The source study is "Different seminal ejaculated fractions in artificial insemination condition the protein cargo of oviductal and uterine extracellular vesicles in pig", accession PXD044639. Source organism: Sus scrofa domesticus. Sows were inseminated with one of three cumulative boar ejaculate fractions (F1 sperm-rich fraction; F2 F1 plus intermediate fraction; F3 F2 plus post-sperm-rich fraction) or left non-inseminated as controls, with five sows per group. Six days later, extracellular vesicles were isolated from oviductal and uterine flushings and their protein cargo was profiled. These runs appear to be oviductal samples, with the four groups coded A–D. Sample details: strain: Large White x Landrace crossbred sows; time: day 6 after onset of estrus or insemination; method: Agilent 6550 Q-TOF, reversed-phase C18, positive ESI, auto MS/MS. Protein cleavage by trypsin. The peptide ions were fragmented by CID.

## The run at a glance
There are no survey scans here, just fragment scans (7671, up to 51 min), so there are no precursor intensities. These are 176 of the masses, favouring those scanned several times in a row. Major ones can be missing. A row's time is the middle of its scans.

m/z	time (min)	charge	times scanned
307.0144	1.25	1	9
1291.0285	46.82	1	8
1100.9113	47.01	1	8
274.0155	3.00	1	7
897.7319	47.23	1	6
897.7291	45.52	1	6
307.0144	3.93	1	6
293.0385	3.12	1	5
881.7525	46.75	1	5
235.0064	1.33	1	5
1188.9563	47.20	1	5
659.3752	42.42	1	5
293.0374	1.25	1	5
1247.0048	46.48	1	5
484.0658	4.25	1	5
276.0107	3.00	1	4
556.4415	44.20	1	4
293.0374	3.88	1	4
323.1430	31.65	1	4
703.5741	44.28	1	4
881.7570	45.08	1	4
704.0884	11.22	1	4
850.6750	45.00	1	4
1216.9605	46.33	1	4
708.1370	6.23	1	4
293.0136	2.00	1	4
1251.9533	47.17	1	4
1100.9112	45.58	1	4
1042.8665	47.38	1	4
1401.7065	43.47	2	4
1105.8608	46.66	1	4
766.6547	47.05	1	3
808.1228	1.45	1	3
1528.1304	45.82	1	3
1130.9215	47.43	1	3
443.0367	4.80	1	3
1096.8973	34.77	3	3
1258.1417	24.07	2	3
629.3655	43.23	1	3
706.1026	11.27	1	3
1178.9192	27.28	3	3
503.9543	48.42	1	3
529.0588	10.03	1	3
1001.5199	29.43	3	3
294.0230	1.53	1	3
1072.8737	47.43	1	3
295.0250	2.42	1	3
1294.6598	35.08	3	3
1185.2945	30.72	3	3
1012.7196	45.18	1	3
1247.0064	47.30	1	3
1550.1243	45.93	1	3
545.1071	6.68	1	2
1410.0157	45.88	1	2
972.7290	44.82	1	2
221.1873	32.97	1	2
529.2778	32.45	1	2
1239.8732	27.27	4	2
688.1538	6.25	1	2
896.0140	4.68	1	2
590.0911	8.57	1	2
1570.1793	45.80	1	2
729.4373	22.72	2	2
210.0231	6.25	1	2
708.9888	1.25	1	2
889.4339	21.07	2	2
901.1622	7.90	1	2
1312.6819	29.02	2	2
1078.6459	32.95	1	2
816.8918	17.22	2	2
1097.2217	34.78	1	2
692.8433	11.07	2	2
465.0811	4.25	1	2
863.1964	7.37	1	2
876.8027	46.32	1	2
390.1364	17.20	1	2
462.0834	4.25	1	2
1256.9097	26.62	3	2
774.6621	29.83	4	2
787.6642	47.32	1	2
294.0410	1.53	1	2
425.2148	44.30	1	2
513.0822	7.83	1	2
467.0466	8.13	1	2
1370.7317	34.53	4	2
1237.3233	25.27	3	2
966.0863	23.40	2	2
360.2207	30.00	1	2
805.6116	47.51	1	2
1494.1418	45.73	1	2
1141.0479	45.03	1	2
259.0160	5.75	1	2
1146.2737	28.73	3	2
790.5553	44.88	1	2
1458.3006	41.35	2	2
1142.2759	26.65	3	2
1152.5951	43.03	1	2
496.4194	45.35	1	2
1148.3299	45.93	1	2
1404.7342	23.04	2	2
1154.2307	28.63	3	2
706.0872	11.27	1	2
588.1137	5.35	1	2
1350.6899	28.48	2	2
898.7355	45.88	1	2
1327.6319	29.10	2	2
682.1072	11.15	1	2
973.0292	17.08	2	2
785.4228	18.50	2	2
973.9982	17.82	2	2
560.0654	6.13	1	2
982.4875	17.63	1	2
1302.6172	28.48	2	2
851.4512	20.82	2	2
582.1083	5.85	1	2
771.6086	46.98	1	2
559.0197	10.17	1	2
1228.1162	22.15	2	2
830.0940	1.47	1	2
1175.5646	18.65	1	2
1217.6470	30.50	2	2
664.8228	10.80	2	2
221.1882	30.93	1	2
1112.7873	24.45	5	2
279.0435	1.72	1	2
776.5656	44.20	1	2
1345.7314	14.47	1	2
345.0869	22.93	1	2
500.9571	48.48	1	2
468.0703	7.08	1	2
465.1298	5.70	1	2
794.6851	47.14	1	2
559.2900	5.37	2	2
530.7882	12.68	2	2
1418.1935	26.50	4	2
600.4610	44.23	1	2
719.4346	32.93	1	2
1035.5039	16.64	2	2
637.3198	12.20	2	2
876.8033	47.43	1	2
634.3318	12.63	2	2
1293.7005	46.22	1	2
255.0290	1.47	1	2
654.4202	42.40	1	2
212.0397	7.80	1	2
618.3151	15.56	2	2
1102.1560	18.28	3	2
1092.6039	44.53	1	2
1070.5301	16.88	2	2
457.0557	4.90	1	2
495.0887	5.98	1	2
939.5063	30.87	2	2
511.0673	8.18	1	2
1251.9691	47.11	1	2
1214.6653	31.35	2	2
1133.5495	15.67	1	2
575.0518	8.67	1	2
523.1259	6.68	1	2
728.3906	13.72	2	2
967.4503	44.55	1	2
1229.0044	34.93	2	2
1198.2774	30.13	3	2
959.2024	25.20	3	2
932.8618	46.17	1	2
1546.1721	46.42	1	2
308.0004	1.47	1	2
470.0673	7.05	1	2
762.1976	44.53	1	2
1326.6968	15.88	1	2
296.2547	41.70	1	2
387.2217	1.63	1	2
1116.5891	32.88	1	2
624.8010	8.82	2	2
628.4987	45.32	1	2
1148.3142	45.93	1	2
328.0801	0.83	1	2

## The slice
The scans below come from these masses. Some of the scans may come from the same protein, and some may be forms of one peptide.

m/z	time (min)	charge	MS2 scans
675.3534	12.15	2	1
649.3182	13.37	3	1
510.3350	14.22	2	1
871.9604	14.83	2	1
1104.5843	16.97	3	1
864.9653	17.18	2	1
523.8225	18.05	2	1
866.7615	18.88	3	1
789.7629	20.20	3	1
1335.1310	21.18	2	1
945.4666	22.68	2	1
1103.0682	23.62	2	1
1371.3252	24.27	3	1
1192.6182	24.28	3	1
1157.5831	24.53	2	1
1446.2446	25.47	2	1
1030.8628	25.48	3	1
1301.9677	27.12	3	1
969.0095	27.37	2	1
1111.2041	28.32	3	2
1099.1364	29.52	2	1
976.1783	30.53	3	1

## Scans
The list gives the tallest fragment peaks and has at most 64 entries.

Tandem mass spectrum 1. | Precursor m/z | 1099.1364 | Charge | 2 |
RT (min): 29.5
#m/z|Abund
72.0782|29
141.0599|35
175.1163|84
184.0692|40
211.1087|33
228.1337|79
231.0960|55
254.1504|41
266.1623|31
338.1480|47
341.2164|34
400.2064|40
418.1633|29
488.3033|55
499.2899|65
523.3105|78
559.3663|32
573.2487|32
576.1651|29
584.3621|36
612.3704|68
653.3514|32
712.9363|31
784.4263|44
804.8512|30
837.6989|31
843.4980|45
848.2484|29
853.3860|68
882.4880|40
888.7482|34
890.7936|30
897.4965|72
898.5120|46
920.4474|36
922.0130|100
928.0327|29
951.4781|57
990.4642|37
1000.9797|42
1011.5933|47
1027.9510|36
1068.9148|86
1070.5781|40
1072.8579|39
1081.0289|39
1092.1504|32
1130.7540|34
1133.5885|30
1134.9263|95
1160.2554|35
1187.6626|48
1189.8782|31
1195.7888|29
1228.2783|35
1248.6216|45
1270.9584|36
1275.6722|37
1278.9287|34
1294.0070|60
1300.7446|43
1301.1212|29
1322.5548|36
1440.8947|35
Best hit: VQVTAIGDILGSSINGLASLIR [90%]
From: CD109 molecule (A0A8D1YUA6)
Fragment annotation:
* 72.0782 = Imm-V
* 175.1163 = y1
* 211.1087 = b2-NH3
* 228.1337 = b2
* 499.2899 = b5
* 559.3663 = y5
* 612.3704 = b6
* 784.4263 = b8
* 843.4980 = y8
* 897.4965 = b9
* 1187.6626 = y12
* 1300.7446 = y13

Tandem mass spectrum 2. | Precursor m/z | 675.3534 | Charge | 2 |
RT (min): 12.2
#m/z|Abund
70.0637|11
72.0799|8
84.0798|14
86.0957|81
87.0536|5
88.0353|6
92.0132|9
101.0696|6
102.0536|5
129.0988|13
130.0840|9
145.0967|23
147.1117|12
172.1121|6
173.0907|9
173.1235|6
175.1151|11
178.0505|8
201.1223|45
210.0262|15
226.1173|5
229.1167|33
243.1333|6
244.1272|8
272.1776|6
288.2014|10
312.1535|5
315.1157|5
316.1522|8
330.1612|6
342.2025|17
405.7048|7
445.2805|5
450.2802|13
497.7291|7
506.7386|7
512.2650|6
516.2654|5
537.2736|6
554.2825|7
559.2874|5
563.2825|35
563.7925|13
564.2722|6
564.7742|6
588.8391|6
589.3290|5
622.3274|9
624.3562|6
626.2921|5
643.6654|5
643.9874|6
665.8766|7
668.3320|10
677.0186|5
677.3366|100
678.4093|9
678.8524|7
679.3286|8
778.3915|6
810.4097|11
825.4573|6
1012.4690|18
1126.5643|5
Best hit: LESLETLSSDQK [90%]
From: WD repeat-containing protein 35 (A0A8D0XXX8)
Fragment annotation:
* 84.0798 = Imm-K-NH3
* 86.0957 = Imm-L/I
* 101.0696 = Imm-Q
* 102.0536 = Imm-E
* 130.0840 = y1-NH3
* 147.1117 = y1
* 243.1333 = b2
* 312.1535 = b3-H2O
* 330.1612 = b3
* 554.2825 = y10^2
* 564.2722 = y5
* 677.3366 = y6
* 778.3915 = y7

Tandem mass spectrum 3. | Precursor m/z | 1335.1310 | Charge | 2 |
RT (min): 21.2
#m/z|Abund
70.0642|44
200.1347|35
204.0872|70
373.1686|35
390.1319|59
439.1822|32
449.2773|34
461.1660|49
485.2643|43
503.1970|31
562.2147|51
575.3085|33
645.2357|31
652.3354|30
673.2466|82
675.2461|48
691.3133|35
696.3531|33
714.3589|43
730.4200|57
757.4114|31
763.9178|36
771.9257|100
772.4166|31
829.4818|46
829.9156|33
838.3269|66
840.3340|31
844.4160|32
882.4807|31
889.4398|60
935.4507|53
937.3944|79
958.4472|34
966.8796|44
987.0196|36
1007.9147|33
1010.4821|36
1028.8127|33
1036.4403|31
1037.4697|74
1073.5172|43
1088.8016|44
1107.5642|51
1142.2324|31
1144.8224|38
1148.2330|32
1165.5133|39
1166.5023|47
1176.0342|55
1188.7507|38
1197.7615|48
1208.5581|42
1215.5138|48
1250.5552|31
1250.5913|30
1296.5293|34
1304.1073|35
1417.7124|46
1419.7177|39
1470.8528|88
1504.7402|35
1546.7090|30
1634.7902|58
Best hit: [Acetyl]-M[Oxidation]EAATEFVVESPDVVYSPEAIEAK [90%]
From: Inositol-3-phosphate synthase 1 (ISYNA1, A0A0B8RVT0)
Fragment annotation:
* 70.0642 = Imm-P
* 373.1686 = internal EAAT
* 390.1319 = b3
* 461.1660 = b4
* 562.2147 = b5
* 652.3354 = y12-NH3^2
* 673.2466 = b6-H2O
* 757.4114 = y7
* 838.3269 = b7
* 937.3944 = b8
* 1165.5133 = b10
* 1417.7124 = y13
* 1504.7402 = y14

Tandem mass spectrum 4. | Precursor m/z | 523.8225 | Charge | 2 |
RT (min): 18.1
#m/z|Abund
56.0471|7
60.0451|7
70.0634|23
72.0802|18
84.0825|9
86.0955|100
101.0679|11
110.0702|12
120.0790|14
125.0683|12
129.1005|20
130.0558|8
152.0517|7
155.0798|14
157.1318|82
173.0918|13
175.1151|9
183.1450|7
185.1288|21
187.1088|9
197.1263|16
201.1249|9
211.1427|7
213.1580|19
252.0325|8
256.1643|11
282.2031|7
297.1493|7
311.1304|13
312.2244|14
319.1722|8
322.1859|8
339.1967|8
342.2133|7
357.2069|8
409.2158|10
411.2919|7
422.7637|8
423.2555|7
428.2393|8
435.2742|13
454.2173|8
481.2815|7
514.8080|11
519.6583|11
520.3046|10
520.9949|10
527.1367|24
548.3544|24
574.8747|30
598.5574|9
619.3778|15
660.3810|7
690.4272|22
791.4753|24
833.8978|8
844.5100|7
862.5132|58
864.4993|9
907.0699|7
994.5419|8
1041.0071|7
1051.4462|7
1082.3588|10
Best hit: AIATAALIFR [99%]
From: EH domain-containing protein (A0A8D0KBQ4)
Fragment annotation:
* 86.0955 = Imm-L/I
* 120.0790 = Imm-F
* 155.0798 = internal AT-H2O
* 157.1318 = a2
* 173.0918 = internal AT
* 185.1288 = b2
* 256.1643 = b3
* 322.1859 = y2
* 339.1967 = b4-H2O
* 435.2742 = y3
* 481.2815 = b6-H2O
* 514.8080 = p-H2O^2
* 548.3544 = y4
* 690.4272 = y6
* 791.4753 = y7
* 844.5100 = y8-H2O
* 862.5132 = y8

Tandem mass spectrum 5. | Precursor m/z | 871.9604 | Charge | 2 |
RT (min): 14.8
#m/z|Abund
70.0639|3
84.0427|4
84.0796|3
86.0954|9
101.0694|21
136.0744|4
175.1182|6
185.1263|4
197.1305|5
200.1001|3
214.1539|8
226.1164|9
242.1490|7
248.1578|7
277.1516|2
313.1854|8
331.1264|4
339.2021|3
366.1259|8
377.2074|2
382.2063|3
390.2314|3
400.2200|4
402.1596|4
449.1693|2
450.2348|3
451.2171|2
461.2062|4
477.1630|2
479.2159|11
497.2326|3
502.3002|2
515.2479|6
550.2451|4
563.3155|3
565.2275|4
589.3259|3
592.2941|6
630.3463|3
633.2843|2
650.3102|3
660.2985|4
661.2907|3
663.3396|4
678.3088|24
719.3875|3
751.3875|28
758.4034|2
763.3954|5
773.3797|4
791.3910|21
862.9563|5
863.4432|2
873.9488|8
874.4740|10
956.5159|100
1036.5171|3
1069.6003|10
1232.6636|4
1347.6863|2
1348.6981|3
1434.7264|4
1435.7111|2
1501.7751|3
Best hit: QIPQIQGNM[Oxidation]INLETK [60%] or LAGASTRTPGQQESALR [5%]
From: Solute carrier family 15 member 2 (SLC15A2, A0A4X1TBF2), if the peptide is right
Fragment annotation under the best match:
* 70.0639 = Imm-P
* 84.0796 = Imm-K-NH3
* 86.0954 = Imm-L/I
* 101.0694 = a1
* 214.1539 = a2
* 242.1490 = b2
* 248.1578 = y2
* 339.2021 = b3
* 377.2074 = y3
* 450.2348 = b4-NH3
* 563.3155 = b5-NH3
* 719.3875 = y13-CH4SO^2
* 751.3875 = y13^2
* 862.9563 = p-H2O^2
* 863.4432 = p-NH3^2
* 1348.6981 = b12-H2O
* 1501.7751 = y13

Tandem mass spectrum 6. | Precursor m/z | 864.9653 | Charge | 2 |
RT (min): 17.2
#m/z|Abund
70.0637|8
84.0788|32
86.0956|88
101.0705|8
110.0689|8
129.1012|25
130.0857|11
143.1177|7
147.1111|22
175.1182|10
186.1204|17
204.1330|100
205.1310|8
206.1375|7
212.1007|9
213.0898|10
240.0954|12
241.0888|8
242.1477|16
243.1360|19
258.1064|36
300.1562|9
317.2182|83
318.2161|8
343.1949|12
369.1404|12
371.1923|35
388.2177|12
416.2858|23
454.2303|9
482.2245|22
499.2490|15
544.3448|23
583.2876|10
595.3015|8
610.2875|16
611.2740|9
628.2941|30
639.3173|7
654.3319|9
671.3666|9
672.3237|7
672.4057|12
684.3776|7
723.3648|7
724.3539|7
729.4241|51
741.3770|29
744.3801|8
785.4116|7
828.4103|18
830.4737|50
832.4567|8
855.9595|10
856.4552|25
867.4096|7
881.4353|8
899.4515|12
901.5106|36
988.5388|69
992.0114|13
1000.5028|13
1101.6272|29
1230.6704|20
Best hit: AGLEQELSATGQQVLGK [99%]
From: Small integral membrane protein 22 (A0A8D1M3Y9)
Fragment annotation:
* 86.0956 = Imm-L/I
* 101.0705 = a2
* 129.1012 = y1-H2O
* 130.0857 = y1-NH3
* 147.1111 = y1
* 204.1330 = y2
* 240.0954 = internal EQ-H2O
* 242.1477 = b3
* 243.1360 = internal LE
* 258.1064 = internal EQ
* 300.1562 = internal GLE
* 317.2182 = y3
* 343.1949 = a4
* 371.1923 = b4
* 416.2858 = y4
* 482.2245 = b5-NH3
* 499.2490 = b5
* 544.3448 = y5
* 610.2875 = b6-H2O
* 611.2740 = b6-NH3
* 628.2941 = b6
* 672.4057 = y6
* 723.3648 = b7-H2O
* 724.3539 = b7-NH3
* 729.4241 = y7
* 741.3770 = b7
* 744.3801 = y14^2
* 828.4103 = b8
* 830.4737 = y8
* 855.9595 = p-H2O^2
* 856.4552 = p-NH3^2
* 881.4353 = b9-H2O
* 899.4515 = b9
* 901.5106 = y9
* 988.5388 = y10
* 1000.5028 = b10
* 1101.6272 = y11
* 1230.6704 = y12

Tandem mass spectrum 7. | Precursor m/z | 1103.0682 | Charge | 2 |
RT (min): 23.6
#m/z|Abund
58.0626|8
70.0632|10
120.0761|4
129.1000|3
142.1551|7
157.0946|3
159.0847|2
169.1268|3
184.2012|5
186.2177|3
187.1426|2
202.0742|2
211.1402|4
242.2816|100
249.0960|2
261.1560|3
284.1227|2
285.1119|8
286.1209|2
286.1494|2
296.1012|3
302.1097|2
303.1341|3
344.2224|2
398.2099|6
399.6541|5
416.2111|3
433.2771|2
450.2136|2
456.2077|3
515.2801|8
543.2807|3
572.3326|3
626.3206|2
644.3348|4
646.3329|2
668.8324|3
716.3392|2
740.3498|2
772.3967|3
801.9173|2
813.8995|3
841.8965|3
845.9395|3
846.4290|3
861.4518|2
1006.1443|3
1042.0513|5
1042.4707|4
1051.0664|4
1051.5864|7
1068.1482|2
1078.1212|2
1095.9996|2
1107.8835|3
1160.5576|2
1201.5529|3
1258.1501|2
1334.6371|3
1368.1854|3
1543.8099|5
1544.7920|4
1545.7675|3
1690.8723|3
Best hit: NSTIVFPLPIDM[Oxidation]LQGIM[Oxidation]GAR [90%]
From: Stomatin (STOM, A0A4X1UP22)
Fragment annotation:
* 70.0632 = Imm-P
* 286.1494 = y3-NH3
* 303.1341 = b3
* 398.2099 = b4-H2O
* 416.2111 = b4
* 450.2136 = y4
* 515.2801 = b5
* 644.3348 = b6-H2O
* 772.3967 = y14^2
* 845.9395 = y15^2
* 861.4518 = y8
* 1543.8099 = y14
* 1690.8723 = y15

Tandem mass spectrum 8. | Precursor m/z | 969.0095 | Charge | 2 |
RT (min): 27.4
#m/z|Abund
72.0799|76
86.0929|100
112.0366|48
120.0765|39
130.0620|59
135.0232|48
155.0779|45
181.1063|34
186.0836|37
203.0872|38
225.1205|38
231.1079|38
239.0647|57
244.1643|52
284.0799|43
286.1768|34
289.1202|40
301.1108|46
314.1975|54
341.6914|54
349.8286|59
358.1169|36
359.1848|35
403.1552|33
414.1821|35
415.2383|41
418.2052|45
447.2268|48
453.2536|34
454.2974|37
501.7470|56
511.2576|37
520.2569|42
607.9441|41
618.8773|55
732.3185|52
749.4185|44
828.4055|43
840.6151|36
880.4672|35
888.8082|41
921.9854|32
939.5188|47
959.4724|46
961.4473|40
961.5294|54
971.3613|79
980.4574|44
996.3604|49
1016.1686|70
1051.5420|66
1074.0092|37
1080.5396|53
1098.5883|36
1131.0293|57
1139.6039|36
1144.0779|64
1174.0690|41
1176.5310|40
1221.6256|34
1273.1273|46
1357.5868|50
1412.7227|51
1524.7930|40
Best hit: GQDLLGDVYFFDIPLPK [90%]
From: DExD/H-box helicase 60 (DDX60, A0A5G2QRV7)
Fragment annotation:
* 72.0799 = Imm-V
* 86.0929 = Imm-L/I
* 186.0836 = b2
* 244.1643 = y2
* 284.0799 = b3-NH3
* 301.1108 = b3
* 454.2974 = y4
* 961.4473 = b9
* 1139.6039 = y9
* 1221.6256 = y10-NH3

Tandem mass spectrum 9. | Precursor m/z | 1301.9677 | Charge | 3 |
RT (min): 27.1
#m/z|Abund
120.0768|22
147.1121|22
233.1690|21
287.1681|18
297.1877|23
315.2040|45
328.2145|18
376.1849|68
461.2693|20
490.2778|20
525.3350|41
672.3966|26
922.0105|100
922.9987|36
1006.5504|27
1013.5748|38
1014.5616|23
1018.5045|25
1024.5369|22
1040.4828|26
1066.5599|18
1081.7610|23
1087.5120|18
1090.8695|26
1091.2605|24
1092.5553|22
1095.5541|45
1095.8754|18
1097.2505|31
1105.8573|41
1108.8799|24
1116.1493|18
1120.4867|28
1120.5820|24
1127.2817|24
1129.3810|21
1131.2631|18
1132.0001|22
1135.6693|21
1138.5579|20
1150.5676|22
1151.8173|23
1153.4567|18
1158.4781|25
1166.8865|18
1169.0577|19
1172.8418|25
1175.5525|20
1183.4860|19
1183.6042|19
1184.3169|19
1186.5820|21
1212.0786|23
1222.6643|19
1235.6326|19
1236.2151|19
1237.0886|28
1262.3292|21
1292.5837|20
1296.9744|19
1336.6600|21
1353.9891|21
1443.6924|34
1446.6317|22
Best hit: FLDLTDAIEEGTLDAIDHSDFQDTDIPYEVPLPAK [60%]
From: Intraflagellar transport protein 172 homolog (A0A8D1XEZ9), if the peptide is right
Fragment annotation:
* 147.1121 = y1
* 233.1690 = a2
* 315.2040 = y3
* 376.1849 = b3
* 525.3350 = y5
* 1013.5748 = y9
* 1018.5045 = b9
* 1150.5676 = y20^2
* 1186.5820 = b11-H2O
* 1443.6924 = y26^2

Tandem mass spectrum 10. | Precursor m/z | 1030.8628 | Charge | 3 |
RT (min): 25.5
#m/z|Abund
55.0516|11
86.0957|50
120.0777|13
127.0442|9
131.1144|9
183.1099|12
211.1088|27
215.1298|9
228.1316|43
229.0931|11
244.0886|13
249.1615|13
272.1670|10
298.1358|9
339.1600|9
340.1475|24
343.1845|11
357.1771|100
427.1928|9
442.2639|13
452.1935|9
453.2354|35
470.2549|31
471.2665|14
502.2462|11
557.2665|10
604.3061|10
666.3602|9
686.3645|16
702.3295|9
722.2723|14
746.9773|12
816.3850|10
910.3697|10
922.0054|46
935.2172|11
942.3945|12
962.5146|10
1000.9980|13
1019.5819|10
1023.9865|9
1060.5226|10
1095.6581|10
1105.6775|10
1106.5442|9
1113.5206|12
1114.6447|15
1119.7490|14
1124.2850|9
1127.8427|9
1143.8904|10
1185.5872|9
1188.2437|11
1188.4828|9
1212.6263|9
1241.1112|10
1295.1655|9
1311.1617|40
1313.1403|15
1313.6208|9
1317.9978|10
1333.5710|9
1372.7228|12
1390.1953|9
Best hit: LNELPYLQIASFAYNQITDTEGISHPR [60%]
From: Leucine-rich repeat-containing protein 23 (LRRC23, A0A8D0UPE7), if the peptide is right
Fragment annotation:
* 86.0957 = Imm-L/I
* 120.0777 = Imm-F
* 211.1088 = b2-NH3
* 228.1316 = b2
* 244.0886 = internal NE
* 272.1670 = y2
* 339.1600 = b3-H2O
* 340.1475 = b3-NH3
* 357.1771 = b3
* 442.2639 = a4
* 453.2354 = b4-NH3
* 470.2549 = b4
* 604.3061 = y11-H2O^2
* 666.3602 = y6
* 1060.5226 = y19^2
* 1311.1617 = y23^2
* 1372.7228 = b12-NH3

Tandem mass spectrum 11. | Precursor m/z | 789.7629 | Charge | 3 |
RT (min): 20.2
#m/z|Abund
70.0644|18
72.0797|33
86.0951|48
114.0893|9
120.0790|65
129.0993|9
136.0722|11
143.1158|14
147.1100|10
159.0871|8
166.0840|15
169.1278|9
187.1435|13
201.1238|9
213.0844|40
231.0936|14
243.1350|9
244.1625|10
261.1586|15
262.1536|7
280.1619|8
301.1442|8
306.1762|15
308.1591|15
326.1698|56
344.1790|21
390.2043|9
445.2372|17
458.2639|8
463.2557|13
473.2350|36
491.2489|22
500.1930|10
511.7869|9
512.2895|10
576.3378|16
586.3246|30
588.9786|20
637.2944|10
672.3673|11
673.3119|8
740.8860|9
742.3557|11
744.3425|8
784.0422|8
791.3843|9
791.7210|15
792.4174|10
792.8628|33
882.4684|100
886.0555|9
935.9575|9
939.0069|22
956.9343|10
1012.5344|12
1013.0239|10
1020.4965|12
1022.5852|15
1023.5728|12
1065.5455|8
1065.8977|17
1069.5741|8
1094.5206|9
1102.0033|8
Best hit: ETLFLPVSTEEVPPRPPSFPK [90%]
From: Solute carrier family 15 member 2 (SLC15A2, A0A4X1TBF2)
Fragment annotation:
* 70.0644 = Imm-P
* 72.0797 = Imm-V
* 86.0951 = Imm-L/I
* 120.0790 = Imm-F
* 147.1100 = y1
* 213.0844 = b2-H2O
* 231.0936 = b2
* 244.1625 = y2
* 261.1586 = internal LF
* 326.1698 = b3-H2O
* 344.1790 = b3
* 463.2557 = y8^2
* 473.2350 = b4-H2O
* 491.2489 = b4
* 511.7869 = y9^2
* 512.2895 = y9^2 isotope
* 586.3246 = b5-H2O
* 672.3673 = y6
* 740.8860 = y13^2
* 882.4684 = y16^2
* 939.0069 = y17^2
* 1012.5344 = y18^2
* 1022.5852 = y9

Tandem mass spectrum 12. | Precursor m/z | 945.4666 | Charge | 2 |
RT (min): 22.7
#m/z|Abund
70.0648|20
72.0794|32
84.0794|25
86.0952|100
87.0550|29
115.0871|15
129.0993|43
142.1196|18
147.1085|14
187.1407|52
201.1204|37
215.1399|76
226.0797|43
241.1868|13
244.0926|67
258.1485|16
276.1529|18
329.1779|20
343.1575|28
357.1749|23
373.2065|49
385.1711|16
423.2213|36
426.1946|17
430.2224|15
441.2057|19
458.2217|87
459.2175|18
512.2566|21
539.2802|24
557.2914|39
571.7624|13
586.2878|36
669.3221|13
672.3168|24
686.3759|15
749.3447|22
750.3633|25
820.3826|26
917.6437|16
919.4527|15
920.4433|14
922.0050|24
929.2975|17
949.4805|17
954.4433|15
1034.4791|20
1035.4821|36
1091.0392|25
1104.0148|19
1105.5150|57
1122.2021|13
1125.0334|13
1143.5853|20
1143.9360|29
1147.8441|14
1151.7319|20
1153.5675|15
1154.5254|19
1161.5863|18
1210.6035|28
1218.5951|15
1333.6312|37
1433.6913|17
Best hit: TLNEVDIADVAYYFEK [99%]
From: Epithelial cell adhesion molecule (TACSTD1, Q75QW1)
Fragment annotation:
* 72.0794 = Imm-V
* 84.0794 = Imm-K-NH3
* 86.0952 = Imm-L/I
* 87.0550 = Imm-N
* 187.1407 = a2
* 215.1399 = b2
* 226.0797 = internal NE-H2O
* 244.0926 = internal NE
* 276.1529 = y2
* 329.1779 = b3
* 343.1575 = internal NEV
* 357.1749 = internal LNE
* 423.2213 = y3
* 458.2217 = b4
* 539.2802 = b5-H2O
* 557.2914 = b5
* 586.2878 = y4
* 672.3168 = b6
* 749.3447 = y5
* 820.3826 = y6
* 919.4527 = y7
* 954.4433 = b9-NH3
* 1034.4791 = y8
* 1105.5150 = y9
* 1218.5951 = y10
* 1333.6312 = y11

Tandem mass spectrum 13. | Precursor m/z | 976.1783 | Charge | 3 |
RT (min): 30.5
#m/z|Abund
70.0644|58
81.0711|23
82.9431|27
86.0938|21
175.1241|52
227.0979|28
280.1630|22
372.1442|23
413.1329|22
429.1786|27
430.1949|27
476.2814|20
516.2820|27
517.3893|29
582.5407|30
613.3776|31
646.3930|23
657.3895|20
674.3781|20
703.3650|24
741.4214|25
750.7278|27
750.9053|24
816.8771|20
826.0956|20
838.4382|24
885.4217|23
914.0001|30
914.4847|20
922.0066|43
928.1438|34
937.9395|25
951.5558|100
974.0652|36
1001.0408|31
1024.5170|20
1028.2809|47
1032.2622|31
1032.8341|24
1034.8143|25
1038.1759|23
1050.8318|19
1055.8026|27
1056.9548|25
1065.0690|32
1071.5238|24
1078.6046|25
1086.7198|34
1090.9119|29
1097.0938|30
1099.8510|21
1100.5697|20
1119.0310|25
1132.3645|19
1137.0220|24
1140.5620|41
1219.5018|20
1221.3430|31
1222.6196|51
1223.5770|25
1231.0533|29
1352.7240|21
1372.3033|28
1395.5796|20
Best hit: TGAFALLYAAVQEVEAGNGIPELPQLVR [55%]
From: Tyrosine-protein phosphatase non-receptor type 23 (PTPN23, A0A0B8S024), if the peptide is right
Fragment annotation:
* 70.0644 = Imm-P
* 86.0938 = Imm-L/I
* 476.2814 = y8^2
* 646.3930 = a7
* 674.3781 = b7
* 951.5558 = y8
* 1001.0408 = y19-H2O^2
* 1078.6046 = b11

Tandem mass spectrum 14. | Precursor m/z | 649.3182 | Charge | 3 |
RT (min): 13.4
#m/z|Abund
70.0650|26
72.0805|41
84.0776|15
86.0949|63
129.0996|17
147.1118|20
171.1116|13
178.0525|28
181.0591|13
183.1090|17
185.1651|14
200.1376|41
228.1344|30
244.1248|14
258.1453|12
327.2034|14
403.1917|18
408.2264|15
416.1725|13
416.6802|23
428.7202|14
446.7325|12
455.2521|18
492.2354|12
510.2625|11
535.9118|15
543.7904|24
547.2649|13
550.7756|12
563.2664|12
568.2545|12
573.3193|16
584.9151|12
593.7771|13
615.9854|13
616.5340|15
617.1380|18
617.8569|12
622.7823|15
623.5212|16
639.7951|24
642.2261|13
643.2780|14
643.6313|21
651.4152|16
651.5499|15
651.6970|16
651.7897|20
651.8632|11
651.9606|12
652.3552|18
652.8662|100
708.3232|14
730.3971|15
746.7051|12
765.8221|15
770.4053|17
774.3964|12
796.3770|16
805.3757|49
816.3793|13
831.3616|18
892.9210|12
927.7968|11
Best hit: NLEQLGATVTNPGGSGTSSR [60%]
From: Syntaxin-binding protein 1 (A0A480K7E6), if the peptide is right
Fragment annotation:
* 70.0650 = Imm-P
* 72.0805 = Imm-V
* 86.0949 = Imm-L/I
* 200.1376 = a2
* 228.1344 = b2
* 403.1917 = y9^2
* 708.3232 = y8
* 805.3757 = y9

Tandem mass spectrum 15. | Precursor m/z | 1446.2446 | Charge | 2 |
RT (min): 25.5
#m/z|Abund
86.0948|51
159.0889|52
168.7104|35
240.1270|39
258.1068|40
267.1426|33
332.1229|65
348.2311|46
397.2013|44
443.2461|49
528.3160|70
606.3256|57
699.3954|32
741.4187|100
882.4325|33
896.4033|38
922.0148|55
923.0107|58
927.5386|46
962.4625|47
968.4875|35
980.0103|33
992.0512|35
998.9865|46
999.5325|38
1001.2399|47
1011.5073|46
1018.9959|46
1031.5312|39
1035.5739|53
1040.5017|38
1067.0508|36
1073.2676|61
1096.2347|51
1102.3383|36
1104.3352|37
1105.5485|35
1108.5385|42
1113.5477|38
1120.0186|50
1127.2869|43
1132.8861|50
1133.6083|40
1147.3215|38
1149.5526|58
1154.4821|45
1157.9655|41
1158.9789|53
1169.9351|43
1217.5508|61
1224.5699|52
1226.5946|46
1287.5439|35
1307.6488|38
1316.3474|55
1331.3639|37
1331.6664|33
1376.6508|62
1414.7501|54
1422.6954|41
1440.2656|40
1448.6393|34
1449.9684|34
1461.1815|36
Best hit: QLVSEAIAAGIFNDLGSGSNIDLC[Carbamidomethyl]VISK [60%]
From: Proteasome subunit beta type-7 (PSMB7, A1XQU1), if the peptide is right
Fragment annotation:
* 86.0948 = Imm-L/I
* 606.3256 = y5
* 741.4187 = b7
* 1031.5312 = y20-H2O^2
* 1035.5739 = b11-H2O
* 1067.0508 = y21-H2O^2
* 1331.6664 = y13-H2O

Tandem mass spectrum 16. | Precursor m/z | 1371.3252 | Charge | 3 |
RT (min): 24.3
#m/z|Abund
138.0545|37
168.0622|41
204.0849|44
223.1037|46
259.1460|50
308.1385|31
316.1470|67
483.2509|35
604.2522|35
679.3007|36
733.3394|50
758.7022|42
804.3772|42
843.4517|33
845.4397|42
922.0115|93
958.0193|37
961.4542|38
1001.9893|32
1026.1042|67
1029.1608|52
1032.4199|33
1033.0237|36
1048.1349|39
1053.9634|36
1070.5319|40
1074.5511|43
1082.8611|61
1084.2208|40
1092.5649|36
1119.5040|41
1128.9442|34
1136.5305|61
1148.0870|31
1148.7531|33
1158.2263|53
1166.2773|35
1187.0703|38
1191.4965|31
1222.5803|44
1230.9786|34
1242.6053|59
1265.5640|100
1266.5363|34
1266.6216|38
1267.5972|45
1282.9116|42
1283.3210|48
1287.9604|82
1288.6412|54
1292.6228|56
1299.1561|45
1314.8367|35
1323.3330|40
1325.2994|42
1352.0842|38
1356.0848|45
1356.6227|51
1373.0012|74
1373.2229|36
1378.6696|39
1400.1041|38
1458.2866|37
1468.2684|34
Best hit: SYPGSQLDILIDQGKDDQFLSDGQLLPDNFIAAC[Carbamidomethyl]TEK [60%]
From: S-formylglutathione hydrolase (ESD, Q9GJT2), if the peptide is right
Fragment annotation:
* 223.1037 = a2
* 679.3007 = y6
* 733.3394 = b7
* 961.4542 = b9
* 1074.5511 = b10
* 1265.5640 = y11
* 1287.9604 = y35^3
* 1378.6696 = y12

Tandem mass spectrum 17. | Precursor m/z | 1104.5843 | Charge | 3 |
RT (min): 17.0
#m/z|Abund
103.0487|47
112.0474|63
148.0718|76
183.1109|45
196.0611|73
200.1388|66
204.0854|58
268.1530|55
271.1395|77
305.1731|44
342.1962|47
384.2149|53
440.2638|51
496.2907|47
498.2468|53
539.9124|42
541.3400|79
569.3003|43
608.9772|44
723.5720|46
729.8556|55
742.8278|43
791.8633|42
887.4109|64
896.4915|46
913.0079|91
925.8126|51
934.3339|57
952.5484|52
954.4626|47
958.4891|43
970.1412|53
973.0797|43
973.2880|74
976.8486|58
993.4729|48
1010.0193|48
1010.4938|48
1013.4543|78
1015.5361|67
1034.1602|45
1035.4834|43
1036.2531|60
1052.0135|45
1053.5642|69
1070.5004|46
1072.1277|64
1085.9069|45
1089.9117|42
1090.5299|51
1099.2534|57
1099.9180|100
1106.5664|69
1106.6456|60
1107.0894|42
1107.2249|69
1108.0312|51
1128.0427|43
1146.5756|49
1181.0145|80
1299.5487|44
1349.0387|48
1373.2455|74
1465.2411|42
Best hit: GVNIGGAGSYIYEKPSAERPQVTGPIEVPVAR [60%]
From: Cysteine rich protein 2 (CRIP2, A0A8D1EN00), if the peptide is right
Fragment annotation:
* 271.1395 = b3
* 541.3400 = y5
* 569.3003 = b7

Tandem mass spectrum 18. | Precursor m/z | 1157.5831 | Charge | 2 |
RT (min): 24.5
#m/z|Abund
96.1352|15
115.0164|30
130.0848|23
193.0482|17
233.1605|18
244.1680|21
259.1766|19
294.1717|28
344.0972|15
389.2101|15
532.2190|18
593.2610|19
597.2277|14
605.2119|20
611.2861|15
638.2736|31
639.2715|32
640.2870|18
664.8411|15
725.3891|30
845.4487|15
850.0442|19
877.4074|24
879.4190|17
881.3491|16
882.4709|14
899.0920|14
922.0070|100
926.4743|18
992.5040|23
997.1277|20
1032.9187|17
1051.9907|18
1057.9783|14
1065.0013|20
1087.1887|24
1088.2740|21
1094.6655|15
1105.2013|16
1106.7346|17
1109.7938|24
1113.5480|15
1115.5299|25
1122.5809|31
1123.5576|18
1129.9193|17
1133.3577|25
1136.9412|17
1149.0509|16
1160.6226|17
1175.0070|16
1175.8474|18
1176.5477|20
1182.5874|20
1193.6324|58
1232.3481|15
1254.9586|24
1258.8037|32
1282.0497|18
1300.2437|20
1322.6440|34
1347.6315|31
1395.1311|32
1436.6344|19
Best hit: FVEDFIQIEPIGSGGFGQVFK [90%]
From: Interferon-induced, double-stranded RNA-activated protein kinase (EIF2AK2, A0A287BKF1)
Fragment annotation:
* 130.0848 = y1-NH3
* 638.2736 = b5
* 725.3891 = y6
* 879.4190 = b7
* 926.4743 = y9
* 992.5040 = b8
* 1149.0509 = p-NH3^2
* 1193.6324 = y12
* 1322.6440 = y13

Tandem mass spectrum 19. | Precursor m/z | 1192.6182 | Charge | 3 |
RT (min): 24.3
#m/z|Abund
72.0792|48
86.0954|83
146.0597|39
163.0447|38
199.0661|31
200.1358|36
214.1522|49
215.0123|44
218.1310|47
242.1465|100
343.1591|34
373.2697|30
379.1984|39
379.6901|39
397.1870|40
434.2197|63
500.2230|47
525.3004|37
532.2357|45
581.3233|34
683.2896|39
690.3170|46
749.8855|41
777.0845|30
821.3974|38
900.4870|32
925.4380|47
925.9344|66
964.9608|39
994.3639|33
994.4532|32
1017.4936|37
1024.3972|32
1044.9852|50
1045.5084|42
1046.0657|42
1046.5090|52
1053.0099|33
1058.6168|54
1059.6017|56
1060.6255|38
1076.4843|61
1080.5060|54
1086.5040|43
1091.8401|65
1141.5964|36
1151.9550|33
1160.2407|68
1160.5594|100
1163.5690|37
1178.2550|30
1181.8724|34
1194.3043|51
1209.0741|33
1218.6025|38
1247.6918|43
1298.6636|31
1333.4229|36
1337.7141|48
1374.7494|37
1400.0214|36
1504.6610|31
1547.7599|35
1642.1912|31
Best hit: QIPFPSGTALQADSM[Oxidation]VSENVIQSTPVTTILSEAK [60%]
From: Aminoacyl tRNA synthetase complex interacting multifunctional protein 1 (AIMP1, A0A8D0S2R8), if the peptide is right
Fragment annotation:
* 72.0792 = Imm-V
* 86.0954 = Imm-L/I
* 200.1358 = y2-H2O
* 214.1522 = a2
* 242.1465 = b2
* 434.2197 = y4
* 1058.6168 = y10
* 1218.6025 = y23^2
* 1374.7494 = y13

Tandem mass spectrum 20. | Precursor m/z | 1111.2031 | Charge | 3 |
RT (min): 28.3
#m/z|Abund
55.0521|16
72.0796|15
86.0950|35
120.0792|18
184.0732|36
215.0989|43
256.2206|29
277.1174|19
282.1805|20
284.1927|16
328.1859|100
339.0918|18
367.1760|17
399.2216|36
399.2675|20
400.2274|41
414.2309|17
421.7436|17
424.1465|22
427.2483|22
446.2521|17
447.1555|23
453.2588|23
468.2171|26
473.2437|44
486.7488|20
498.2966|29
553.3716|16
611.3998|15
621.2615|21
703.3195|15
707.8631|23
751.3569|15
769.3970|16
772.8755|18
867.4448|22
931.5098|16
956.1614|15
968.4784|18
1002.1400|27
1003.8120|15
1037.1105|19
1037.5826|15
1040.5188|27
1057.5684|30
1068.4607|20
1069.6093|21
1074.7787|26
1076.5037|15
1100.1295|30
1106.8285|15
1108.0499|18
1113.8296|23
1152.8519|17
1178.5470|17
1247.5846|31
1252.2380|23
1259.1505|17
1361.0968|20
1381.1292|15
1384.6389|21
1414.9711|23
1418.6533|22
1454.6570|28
Best hit: VDIVAINDPFIDLHYMVYMFQYDSTHGK [60%]
From: Glyceraldehyde-3-phosphate dehydrogenase (GAPDH, P00355), if the peptide is right
Fragment annotation:
* 72.0796 = Imm-V
* 86.0950 = Imm-L/I
* 120.0792 = Imm-F
* 215.0989 = b2
* 284.1927 = internal IVA
* 328.1859 = b3
* 399.2216 = internal DIVA
* 427.2483 = b4
* 468.2171 = y8^2
* 498.2966 = b5
* 1361.0968 = y22^2

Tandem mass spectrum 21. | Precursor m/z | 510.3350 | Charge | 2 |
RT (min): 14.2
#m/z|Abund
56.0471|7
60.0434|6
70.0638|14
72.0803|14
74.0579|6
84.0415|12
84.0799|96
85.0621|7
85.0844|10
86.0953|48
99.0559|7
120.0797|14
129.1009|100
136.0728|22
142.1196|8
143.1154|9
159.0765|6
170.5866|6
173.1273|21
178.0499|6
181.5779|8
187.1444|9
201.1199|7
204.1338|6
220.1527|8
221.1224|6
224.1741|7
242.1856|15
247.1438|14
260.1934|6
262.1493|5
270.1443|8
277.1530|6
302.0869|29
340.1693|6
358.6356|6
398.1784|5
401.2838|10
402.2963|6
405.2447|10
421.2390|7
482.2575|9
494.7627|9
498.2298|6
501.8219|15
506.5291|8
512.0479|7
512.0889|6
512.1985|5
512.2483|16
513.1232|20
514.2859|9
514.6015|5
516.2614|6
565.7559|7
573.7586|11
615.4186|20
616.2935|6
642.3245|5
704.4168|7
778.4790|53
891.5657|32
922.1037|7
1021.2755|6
Best hit: KLYTLIIR [95%]
From: Solute carrier family 15 member 2 (SLC15A2, A0A4X1TBF2)
Fragment annotation:
* 84.0799 = Imm-K-NH3
* 85.0844 = Imm-K-NH3 isotope
* 86.0953 = Imm-L/I
* 136.0728 = Imm-Y
* 224.1741 = b2-H2O
* 242.1856 = b2
* 401.2838 = y3
* 405.2447 = b3
* 501.8219 = p-NH3^2
* 615.4186 = y5
* 778.4790 = y6
* 891.5657 = y7

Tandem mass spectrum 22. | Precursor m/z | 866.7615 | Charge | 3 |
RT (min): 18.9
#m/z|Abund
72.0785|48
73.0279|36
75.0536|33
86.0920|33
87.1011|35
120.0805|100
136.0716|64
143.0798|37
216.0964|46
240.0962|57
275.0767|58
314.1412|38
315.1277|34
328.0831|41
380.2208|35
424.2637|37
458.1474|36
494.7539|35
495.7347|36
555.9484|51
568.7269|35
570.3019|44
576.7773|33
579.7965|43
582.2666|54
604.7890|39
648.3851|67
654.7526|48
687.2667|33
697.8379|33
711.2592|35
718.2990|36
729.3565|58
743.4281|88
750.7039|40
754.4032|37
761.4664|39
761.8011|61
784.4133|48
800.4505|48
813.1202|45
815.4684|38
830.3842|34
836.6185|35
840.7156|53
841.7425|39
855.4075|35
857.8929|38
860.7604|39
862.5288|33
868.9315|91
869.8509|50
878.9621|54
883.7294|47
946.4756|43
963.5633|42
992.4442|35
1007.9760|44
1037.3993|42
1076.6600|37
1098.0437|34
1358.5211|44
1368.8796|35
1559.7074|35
Best hit: TFHETLNC[Carbamidomethyl]C[Carbamidomethyl]GSNTLTTLTTSVLK [90%]
From: Tetraspanin (CD81, A0A0B8RTU9)
Fragment annotation:
* 72.0785 = Imm-V
* 120.0805 = Imm-F
* 648.3851 = y6
* 729.3565 = b6
* 761.4664 = y7
* 761.8011 = b13^2
* 860.7604 = p-H2O^3
* 862.5288 = y8
* 963.5633 = y9
* 1076.6600 = y10
* 1098.0437 = y20-H2O^2

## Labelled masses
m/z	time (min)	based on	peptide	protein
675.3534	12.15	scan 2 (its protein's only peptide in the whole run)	LESLETLSSDQK	WD repeat-containing protein 35 (A0A8D0XXX8) (rests on one peptide)
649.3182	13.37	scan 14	NLEQLGATVTNPGGSGTSSR (uncertain)	Syntaxin-binding protein 1 (A0A480K7E6), if the peptide is right
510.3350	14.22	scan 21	KLYTLIIR	SLC15A2
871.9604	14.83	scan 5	QIPQIQGNM[Oxidation]INLETK (uncertain)	SLC15A2, if the peptide is right
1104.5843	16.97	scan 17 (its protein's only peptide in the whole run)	GVNIGGAGSYIYEKPSAERPQVTGPIEVPVAR (uncertain)	CRIP2, if the peptide is right (rests on one peptide)
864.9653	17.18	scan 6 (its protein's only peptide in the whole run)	AGLEQELSATGQQVLGK	Small integral membrane protein 22 (A0A8D1M3Y9) (rests on one peptide)
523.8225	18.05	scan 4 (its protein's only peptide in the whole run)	AIATAALIFR	EH domain-containing protein (A0A8D0KBQ4) (rests on one peptide)
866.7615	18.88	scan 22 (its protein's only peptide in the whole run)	TFHETLNC[Carbamidomethyl]C[Carbamidomethyl]GSNTLTTLTTSVLK	CD81 (rests on one peptide)
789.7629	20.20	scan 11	ETLFLPVSTEEVPPRPPSFPK	SLC15A2
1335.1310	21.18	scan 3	[Acetyl]-M[Oxidation]EAATEFVVESPDVVYSPEAIEAK	ISYNA1
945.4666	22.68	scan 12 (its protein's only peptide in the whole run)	TLNEVDIADVAYYFEK	TACSTD1 (rests on one peptide)
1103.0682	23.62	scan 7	NSTIVFPLPIDM[Oxidation]LQGIM[Oxidation]GAR	STOM
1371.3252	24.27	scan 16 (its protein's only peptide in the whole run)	SYPGSQLDILIDQGKDDQFLSDGQLLPDNFIAAC[Carbamidomethyl]TEK (uncertain)	ESD, if the peptide is right (rests on one peptide)
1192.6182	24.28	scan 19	QIPFPSGTALQADSM[Oxidation]VSENVIQSTPVTTILSEAK (uncertain)	AIMP1, if the peptide is right
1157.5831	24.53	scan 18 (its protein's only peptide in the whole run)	FVEDFIQIEPIGSGGFGQVFK	EIF2AK2 (rests on one peptide)
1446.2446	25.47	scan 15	QLVSEAIAAGIFNDLGSGSNIDLC[Carbamidomethyl]VISK (uncertain)	PSMB7, if the peptide is right
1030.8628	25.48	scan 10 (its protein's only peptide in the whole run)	LNELPYLQIASFAYNQITDTEGISHPR (uncertain)	LRRC23, if the peptide is right (rests on one peptide)
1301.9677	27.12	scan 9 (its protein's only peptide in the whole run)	FLDLTDAIEEGTLDAIDHSDFQDTDIPYEVPLPAK (uncertain)	Intraflagellar transport protein 172 homolog (A0A8D1XEZ9), if the peptide is right (rests on one peptide)
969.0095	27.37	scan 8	GQDLLGDVYFFDIPLPK	DDX60
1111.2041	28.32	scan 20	VDIVAINDPFIDLHYMVYMFQYDSTHGK (uncertain)	GAPDH, if the peptide is right
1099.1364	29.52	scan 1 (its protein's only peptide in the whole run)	VQVTAIGDILGSSINGLASLIR	CD109 molecule (A0A8D1YUA6) (rests on one peptide)
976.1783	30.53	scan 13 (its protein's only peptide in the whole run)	TGAFALLYAAVQEVEAGNGIPELPQLVR (uncertain)	PTPN23, if the peptide is right (rests on one peptide)

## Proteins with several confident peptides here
- Scans 11 and 21: 2 peptides of Solute carrier family 15 member 2 (SLC15A2, A0A4X1TBF2). These scans cover residues 22-42 and 496-503 of its 740 residues. Scan 5 may belong here too.